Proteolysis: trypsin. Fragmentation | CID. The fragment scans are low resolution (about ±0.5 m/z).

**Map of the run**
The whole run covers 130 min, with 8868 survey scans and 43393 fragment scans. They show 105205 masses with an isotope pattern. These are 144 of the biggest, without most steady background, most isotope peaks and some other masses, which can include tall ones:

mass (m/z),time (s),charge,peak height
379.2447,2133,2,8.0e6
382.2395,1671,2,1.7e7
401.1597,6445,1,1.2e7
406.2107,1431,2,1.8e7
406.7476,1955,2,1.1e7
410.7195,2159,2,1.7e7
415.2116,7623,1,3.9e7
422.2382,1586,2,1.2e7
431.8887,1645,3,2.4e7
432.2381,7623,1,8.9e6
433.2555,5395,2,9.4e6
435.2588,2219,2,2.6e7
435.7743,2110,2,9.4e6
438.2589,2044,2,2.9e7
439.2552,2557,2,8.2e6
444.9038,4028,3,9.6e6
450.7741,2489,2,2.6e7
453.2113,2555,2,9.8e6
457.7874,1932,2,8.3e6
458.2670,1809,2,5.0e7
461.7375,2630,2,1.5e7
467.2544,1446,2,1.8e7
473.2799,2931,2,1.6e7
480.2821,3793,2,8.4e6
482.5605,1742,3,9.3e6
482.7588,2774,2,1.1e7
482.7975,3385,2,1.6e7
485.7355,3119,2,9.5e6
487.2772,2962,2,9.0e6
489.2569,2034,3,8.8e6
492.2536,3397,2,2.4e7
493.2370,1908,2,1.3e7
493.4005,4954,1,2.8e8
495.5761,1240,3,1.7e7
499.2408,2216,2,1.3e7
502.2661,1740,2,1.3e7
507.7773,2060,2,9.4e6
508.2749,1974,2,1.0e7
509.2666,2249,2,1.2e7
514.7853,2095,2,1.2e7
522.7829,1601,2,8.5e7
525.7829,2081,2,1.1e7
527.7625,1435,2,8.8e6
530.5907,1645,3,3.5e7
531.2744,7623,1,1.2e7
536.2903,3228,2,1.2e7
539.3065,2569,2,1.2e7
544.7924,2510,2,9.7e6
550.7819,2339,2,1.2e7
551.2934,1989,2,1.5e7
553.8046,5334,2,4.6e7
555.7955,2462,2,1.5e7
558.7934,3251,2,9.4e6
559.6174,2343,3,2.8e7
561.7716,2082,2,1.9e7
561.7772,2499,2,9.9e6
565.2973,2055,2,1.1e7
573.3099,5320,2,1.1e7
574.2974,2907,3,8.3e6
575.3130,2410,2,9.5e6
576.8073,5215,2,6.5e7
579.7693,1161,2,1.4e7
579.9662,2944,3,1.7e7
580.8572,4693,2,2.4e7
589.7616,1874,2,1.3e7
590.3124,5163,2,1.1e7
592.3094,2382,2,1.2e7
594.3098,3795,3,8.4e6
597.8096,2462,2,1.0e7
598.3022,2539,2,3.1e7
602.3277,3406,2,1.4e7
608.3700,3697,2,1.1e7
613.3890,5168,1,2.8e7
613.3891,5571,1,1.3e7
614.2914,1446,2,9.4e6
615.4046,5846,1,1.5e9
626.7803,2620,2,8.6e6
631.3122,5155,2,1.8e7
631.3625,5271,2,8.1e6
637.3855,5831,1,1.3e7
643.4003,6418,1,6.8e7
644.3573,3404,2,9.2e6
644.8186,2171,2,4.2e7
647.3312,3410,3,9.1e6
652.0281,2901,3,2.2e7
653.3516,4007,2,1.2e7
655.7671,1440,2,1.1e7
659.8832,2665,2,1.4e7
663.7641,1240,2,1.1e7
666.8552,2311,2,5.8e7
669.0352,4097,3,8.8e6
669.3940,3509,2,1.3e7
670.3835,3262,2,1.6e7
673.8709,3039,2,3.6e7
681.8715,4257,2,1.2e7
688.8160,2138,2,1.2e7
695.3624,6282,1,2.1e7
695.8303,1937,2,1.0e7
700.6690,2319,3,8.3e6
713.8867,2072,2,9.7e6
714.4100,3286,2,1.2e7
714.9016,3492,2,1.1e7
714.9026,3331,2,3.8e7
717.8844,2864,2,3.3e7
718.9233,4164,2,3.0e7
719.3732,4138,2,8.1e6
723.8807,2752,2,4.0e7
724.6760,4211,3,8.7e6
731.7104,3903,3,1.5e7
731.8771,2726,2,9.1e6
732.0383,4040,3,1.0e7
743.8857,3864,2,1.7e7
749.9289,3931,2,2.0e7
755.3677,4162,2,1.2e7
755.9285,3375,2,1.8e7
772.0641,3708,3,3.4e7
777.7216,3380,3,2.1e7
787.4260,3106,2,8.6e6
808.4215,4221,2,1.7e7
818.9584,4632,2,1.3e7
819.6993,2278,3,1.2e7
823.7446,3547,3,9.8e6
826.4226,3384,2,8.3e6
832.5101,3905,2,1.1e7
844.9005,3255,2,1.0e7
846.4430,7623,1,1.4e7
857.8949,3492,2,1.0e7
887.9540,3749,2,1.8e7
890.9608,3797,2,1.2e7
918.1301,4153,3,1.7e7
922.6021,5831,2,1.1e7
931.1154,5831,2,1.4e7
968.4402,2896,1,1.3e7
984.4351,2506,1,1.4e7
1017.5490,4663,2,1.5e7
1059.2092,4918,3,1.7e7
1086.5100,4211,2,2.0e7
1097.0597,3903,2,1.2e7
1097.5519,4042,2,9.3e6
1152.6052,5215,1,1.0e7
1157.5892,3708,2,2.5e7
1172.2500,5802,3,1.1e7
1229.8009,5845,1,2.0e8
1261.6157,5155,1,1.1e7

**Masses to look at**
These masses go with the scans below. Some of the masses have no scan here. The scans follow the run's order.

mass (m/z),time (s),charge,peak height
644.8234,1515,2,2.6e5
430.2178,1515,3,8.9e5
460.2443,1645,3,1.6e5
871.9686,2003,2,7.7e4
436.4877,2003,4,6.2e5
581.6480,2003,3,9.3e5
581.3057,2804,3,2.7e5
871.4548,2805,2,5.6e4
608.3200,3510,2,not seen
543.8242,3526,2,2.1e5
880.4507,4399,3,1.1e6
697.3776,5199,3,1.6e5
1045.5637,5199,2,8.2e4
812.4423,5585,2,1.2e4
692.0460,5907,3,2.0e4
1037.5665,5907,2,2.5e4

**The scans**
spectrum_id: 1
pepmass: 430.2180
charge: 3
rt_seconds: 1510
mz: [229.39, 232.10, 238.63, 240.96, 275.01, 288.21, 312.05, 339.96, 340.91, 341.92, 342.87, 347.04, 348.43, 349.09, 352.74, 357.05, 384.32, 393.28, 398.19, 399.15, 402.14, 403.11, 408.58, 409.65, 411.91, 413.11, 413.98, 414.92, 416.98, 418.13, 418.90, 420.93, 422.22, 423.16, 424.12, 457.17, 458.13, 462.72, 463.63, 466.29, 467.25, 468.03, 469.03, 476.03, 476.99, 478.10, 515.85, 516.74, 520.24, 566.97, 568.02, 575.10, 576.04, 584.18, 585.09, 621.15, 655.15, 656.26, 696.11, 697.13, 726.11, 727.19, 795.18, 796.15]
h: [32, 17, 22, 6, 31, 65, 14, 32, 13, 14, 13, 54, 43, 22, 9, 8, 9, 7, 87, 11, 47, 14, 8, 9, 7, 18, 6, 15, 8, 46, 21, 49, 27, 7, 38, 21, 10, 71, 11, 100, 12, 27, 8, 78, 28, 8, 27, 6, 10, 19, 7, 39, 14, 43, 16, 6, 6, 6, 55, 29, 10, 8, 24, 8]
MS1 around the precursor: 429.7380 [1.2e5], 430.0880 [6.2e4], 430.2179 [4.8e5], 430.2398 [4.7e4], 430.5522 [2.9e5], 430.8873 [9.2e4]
Marked peaks:
232.10	y2
238.63	y4^2+
240.96	b2-18
288.21	y5^2+
347.04	y3
352.74	y6^2+
402.14	y7^2+
424.12	precursor-18^3+
466.29	y8^2+
468.03	b4-18
476.03	y4
476.99	y4 iso1
515.85	y9^2+
520.24	b9-18^2+
575.10	y5
576.04	y5 iso1
First choice: EEVKVEVEDGR
ID confidence: 99%

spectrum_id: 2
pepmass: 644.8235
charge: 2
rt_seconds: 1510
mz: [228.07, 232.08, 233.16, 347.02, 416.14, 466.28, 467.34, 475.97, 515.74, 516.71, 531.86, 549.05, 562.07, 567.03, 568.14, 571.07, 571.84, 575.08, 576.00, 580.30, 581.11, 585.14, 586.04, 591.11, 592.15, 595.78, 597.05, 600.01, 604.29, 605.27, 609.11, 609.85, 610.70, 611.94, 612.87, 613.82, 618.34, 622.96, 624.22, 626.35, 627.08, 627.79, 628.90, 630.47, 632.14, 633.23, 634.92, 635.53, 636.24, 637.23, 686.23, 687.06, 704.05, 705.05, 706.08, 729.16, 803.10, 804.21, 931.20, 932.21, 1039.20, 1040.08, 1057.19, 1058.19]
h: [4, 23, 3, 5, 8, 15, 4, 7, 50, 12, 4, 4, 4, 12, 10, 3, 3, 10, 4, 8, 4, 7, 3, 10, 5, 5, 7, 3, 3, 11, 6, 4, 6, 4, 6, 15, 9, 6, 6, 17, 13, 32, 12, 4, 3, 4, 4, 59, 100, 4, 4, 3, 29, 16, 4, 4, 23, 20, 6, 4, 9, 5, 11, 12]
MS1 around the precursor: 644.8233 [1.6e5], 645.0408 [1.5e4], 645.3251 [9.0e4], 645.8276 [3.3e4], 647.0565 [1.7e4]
The same neutral mass as scan 1, at another charge and at about the same time. Recurring here: that scan's y2, y3, y4, y5, y8^2+ and y9^2+.
Marked peaks:
232.08	y2
347.02	y3
466.28	y8^2+
475.97	y4
515.74	y9^2+
567.03	b5-18
575.08	y5
576.00	y5 iso1
580.30	y10^2+
585.14	b5
586.04	b5 iso1
635.53	precursor-18^2+
704.05	y6
705.05	y6 iso1
803.10	y7
931.20	y8
932.21	y8 iso1
1039.20	b9-18
1040.08	b9-18 iso1
1057.19	b9
First choice: EEVKVEVEDGR
ID confidence: 99%

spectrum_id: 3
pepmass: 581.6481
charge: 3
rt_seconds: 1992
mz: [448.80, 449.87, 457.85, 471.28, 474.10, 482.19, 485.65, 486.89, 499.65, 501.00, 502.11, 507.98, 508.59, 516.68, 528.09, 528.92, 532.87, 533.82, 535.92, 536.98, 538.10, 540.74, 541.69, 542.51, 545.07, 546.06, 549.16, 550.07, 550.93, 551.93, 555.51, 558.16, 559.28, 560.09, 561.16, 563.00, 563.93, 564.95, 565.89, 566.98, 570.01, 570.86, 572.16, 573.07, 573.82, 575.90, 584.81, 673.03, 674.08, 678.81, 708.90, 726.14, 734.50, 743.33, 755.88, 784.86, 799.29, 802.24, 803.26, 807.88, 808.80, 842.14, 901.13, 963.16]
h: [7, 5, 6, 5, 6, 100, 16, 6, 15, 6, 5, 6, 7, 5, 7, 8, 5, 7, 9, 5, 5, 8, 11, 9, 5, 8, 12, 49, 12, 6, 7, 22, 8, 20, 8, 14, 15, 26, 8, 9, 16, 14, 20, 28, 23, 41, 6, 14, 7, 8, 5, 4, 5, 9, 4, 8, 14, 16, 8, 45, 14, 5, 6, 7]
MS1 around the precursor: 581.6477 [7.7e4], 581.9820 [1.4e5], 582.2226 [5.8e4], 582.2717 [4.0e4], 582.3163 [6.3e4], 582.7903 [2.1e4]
Marked peaks:
471.28	b8^2+
535.92	b9^2+
558.16	y5
559.28	y5 iso1
575.90	precursor-18^3+
673.03	y6
674.08	y6 iso1
743.33	y13^2+
784.86	b14^2+
802.24	y7
803.26	y7 iso1
807.88	y14^2+
First choice: KEEVKVEVEDGNVLR
ID confidence: 99%

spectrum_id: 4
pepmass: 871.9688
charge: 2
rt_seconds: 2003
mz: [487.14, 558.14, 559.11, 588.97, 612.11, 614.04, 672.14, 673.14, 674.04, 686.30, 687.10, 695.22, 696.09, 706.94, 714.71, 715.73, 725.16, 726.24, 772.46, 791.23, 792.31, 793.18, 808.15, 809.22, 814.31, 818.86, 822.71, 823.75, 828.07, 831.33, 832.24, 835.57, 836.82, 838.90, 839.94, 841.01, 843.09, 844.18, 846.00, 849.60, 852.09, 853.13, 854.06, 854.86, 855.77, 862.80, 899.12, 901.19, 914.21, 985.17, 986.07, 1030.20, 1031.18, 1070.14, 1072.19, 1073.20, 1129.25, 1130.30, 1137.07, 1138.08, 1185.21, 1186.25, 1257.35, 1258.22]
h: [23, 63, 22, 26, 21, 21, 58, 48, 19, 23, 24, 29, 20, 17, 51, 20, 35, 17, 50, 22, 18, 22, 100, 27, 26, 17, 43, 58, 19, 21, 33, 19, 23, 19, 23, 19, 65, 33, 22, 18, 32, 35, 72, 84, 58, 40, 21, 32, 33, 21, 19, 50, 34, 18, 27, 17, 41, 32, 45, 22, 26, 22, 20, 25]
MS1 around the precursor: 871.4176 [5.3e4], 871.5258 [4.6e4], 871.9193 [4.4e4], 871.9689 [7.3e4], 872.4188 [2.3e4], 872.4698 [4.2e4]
The same neutral mass as scan 3, at another charge and at about the same time. Shared peaks include scan 3's y5, y6 and y14^2+.
Marked peaks:
558.14	y5
559.11	y5 iso1
614.04	b5
673.14	y6
674.04	y6 iso1
695.22	b6-18
808.15	y14^2+
862.80	precursor-18^2+
901.19	y8
1030.20	y9
1031.18	y9 iso1
1129.25	y10
1130.30	y10 iso1
1257.35	y11
First choice: KEEVKVEVEDGNVLR
ID confidence: 99%

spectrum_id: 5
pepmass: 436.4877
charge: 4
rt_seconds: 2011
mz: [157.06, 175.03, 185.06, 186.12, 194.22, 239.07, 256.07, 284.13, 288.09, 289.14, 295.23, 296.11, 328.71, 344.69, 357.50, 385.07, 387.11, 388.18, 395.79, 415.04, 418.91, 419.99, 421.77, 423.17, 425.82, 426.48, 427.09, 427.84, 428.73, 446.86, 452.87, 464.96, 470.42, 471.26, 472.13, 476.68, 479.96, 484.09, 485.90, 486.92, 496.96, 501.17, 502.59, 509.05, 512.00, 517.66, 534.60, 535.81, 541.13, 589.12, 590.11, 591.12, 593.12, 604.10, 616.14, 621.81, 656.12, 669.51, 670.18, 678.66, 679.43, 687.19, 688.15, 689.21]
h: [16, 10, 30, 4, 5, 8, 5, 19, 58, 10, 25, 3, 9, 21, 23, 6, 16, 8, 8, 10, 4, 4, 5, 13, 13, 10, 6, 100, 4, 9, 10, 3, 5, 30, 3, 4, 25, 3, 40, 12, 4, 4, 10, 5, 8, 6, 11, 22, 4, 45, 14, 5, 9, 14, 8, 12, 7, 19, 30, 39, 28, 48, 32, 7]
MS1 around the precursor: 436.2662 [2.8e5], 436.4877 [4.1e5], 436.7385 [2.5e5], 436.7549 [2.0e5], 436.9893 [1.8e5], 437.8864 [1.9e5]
Marked peaks:
157.06	y1-18
175.03	y1
288.09	y2
387.11	y3 or b3
415.04	b11^3+
421.77	b7^2+
452.87	y12^3+ or b12^3+
471.26	b8^2+
485.90	b13^3+ or b4
501.17	y4
535.81	b9^2+
593.12	b10^2+
621.81	b11^2+
678.66	b12^2+ or y12^2+
First choice: KEEVKVEVEDGNVLR
ID confidence: 99%

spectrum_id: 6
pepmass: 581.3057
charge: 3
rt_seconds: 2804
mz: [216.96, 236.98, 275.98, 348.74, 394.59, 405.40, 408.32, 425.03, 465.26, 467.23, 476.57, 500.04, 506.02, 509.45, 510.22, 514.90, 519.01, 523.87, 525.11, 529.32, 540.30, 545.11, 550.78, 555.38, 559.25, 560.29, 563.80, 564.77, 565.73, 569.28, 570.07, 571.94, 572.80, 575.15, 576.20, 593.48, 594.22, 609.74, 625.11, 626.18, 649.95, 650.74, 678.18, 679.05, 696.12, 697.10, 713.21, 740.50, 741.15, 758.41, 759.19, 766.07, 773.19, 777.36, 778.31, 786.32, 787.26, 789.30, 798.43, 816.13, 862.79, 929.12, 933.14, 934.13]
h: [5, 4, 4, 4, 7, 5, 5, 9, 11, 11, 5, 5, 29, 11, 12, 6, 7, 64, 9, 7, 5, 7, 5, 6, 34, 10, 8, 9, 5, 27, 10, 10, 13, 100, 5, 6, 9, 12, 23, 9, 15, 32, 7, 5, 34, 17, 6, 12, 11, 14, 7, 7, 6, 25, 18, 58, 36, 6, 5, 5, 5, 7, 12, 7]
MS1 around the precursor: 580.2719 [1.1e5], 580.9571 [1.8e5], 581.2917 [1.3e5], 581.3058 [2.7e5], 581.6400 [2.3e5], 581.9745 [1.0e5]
Marked peaks:
467.23	b8^2+
506.02	y4-18
523.87	b9^2+ or y4
559.25	b10^2+
575.15	precursor-18^3+
609.74	b11^2+
625.11	y5
626.18	y5 iso1
678.18	y6-18
696.12	y6
697.10	y6 iso1
777.36	y13-18^2+
786.32	y13^2+
798.43	b14^2+
933.14	b8
934.13	b8 iso1
First choice: AVFNKEEDIATYTIK
ID confidence: 99%

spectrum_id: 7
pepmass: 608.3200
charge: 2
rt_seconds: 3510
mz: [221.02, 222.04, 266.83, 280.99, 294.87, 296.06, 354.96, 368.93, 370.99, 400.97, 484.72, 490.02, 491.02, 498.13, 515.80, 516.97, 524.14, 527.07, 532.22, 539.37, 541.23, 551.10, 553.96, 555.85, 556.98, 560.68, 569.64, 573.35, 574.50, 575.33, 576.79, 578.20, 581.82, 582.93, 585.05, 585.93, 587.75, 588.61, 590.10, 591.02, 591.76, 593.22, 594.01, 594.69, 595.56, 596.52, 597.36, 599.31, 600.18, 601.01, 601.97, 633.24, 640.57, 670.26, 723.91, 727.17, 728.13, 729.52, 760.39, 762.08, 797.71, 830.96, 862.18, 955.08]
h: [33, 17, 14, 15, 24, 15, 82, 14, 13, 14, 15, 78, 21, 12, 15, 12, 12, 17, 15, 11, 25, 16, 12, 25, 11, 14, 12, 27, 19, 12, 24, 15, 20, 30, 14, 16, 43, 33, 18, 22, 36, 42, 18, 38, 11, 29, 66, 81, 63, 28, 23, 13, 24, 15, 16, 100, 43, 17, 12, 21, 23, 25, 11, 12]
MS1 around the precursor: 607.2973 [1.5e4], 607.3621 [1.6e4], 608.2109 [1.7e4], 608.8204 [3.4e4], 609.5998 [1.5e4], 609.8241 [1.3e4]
Marked peaks: none made
First choice: not identified

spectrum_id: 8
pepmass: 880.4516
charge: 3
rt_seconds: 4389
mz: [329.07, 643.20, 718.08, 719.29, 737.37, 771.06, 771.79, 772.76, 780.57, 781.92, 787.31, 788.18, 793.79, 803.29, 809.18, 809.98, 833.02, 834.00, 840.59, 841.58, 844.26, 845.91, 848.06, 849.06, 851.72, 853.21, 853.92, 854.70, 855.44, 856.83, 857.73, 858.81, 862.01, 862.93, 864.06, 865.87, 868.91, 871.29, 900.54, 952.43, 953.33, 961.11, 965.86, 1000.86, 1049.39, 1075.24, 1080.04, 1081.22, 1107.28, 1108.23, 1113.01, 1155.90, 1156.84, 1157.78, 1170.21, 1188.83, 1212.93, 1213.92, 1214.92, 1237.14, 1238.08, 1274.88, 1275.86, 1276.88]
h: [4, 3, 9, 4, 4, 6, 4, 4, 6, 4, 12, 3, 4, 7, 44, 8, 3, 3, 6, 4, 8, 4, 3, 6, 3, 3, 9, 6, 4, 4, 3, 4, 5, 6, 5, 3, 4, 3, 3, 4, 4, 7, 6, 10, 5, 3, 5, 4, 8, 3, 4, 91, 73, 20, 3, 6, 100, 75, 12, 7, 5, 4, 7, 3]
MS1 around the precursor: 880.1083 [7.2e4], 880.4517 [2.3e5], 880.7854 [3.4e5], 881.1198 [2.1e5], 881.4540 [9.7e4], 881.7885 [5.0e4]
Marked peaks:
329.07	b3
718.08	y6
780.57	b15^2+
787.31	y14^2+
809.18	y22^3+
900.54	y16^2+
1000.86	y18^2+ or b19-18^2+
1107.28	y20^2+
1155.90	y21^2+
1212.93	y22^2+
First choice: TLNPDVAELIGEHGIQAYPFTPEK
ID confidence: 90%

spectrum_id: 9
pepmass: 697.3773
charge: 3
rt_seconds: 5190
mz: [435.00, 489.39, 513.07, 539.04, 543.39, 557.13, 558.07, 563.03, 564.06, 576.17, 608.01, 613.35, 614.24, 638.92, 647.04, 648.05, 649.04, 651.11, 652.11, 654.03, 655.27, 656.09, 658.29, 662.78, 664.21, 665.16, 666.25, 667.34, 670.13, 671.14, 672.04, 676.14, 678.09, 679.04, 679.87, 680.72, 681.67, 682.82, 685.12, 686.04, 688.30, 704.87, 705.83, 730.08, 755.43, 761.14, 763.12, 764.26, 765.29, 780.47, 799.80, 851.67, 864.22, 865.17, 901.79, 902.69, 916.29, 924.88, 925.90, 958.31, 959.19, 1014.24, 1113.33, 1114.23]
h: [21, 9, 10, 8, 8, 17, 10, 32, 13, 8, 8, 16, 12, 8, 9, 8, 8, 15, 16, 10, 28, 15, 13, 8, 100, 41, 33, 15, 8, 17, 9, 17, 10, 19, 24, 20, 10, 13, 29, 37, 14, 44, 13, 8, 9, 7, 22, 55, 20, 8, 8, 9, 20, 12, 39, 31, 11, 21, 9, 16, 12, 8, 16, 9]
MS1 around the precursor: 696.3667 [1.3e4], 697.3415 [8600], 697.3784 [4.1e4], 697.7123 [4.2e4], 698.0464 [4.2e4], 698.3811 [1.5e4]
Marked peaks:
435.00	y3
513.07	b5
539.04	y9^2+
557.13	b11^2+
563.03	y4
564.06	y4 iso1
655.27	b13-18^2+
664.21	y5 or b13^2+
685.12	b7
704.87	b14-18^2+
763.12	y6
764.26	b15^2+
864.22	y7
865.17	y7 iso1
901.79	b17^2+
924.88	y17^2+
958.31	b18^2+
1014.24	b10
1113.33	b11
1114.23	b11 iso1
First choice: LQN[+0.9840]GVTATDLVLTVTQM[+15.9949]LR
ID confidence: 85%

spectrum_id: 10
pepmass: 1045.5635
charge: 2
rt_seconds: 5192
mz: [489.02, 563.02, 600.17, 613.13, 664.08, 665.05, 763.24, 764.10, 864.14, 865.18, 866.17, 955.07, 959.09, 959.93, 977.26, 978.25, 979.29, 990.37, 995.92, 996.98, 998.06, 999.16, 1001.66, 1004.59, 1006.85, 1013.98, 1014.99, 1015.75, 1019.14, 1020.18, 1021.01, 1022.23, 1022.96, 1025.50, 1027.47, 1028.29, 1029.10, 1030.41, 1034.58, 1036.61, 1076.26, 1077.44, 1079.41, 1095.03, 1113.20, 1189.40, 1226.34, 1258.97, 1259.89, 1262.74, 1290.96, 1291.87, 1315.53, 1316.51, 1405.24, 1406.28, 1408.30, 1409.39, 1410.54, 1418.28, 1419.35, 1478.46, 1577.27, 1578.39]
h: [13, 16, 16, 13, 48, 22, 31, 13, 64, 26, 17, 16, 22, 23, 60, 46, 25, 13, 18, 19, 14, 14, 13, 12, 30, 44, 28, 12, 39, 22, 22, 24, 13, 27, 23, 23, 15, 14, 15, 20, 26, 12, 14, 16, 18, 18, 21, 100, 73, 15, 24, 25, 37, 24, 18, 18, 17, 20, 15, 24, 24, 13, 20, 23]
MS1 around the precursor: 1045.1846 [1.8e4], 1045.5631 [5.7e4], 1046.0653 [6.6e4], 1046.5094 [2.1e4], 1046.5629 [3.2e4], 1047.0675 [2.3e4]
Marked peaks:
563.02	y4
664.08	y5
665.05	y5 iso1
763.24	y6
764.10	y6 iso1
864.14	y7
865.18	y7 iso1
977.26	y8
978.25	y8 iso1
1036.61	precursor-18^2+
1076.26	y9
1077.44	y9 iso1
1113.20	b11
1189.40	y10
1226.34	b12
First choice: LQN[+0.9840]GVTATDLVLTVTQM[+15.9949]LR
ID confidence: 30%

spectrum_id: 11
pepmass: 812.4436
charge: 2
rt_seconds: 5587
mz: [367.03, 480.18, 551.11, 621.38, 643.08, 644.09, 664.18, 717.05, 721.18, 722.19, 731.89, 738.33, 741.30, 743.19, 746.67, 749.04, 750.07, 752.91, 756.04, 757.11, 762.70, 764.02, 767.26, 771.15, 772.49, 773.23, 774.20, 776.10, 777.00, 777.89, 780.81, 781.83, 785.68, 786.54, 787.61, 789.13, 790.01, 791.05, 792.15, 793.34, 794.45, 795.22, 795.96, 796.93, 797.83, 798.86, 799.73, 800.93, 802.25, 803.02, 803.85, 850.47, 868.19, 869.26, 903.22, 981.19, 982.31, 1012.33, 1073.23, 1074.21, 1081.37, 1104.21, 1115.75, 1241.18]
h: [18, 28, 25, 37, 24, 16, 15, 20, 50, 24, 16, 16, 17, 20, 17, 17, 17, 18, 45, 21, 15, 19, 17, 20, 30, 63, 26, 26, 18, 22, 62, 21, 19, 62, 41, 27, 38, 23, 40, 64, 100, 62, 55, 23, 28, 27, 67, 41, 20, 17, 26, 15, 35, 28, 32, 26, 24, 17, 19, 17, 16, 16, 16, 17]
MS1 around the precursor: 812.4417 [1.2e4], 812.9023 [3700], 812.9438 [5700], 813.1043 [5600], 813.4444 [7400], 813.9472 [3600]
Marked peaks:
367.03	y3
480.18	y4
551.11	y5
643.08	b7
664.18	y6
721.18	y7
722.19	y7 iso1
756.04	b8
757.11	b8 iso1
868.19	y8
903.22	b9
981.19	y9
1073.23	b11
First choice: [+27.9949]-TGAATNVIFGLALGYK
ID confidence: 35%

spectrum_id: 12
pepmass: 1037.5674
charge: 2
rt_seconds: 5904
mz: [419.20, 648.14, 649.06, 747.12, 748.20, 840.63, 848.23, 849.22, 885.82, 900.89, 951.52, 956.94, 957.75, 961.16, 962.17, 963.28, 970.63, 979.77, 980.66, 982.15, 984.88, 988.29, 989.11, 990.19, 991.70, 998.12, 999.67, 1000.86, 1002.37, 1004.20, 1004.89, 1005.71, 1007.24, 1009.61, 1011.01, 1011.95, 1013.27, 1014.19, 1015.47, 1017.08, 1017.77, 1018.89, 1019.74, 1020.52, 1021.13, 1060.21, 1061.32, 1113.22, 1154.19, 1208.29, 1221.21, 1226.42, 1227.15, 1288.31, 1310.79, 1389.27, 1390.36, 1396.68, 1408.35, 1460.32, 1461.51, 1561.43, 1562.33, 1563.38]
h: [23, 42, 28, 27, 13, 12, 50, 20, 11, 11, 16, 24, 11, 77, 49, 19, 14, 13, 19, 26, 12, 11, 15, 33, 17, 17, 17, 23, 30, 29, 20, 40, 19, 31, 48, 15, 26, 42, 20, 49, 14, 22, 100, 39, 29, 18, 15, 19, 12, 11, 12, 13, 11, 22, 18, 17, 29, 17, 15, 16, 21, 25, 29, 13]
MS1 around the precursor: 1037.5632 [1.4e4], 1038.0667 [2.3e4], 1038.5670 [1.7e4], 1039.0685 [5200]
Against scan 9, the neutral mass is about 15.99 Da lighter. The peaks in common include that scan's b10 and b11. Moved by the same mass: that scan's y3 to 419.20, y6 to 747.12, y7 to 848.23.
Marked peaks:
419.20	y3
648.14	y5
747.12	y6
748.20	y6 iso1
848.23	y7
849.22	y7 iso1
961.16	y8
962.17	y8 iso1
1014.19	b10
1060.21	y9
1061.32	y9 iso1
1113.22	b11
1208.29	b12-18
1226.42	b12
1288.31	y11
1561.43	y14
1562.33	y14 iso1
First choice: LQN[+0.9840]GVTATDLVLTVTQMLR
ID confidence: 90%
Other possibilities: LQ[+0.9840]NGVTATDLVLTVTQMLR [5%]
The site of the modification is ambiguous.

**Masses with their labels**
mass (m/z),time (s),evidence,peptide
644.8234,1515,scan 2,EEVKVEVEDGR
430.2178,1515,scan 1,EEVKVEVEDGR
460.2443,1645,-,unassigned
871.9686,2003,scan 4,KEEVKVEVEDGNVLR
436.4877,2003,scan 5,KEEVKVEVEDGNVLR
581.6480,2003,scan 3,KEEVKVEVEDGNVLR
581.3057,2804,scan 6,AVFNKEEDIATYTIK
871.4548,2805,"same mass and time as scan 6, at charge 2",AVFNKEEDIATYTIK
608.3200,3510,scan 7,unassigned
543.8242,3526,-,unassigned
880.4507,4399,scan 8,TLNPDVAELIGEHGIQAYPFTPEK
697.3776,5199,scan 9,LQN[+0.9840]GVTATDLVLTVTQM[+15.9949]LR
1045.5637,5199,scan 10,LQN[+0.9840]GVTATDLVLTVTQM[+15.9949]LR (only a guess)
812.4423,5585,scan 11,[+27.9949]-TGAATNVIFGLALGYK (only a guess)
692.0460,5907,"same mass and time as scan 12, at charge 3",LQN[+0.9840]GVTATDLVLTVTQMLR (site uncertain)
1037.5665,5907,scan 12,LQN[+0.9840]GVTATDLVLTVTQMLR (site uncertain)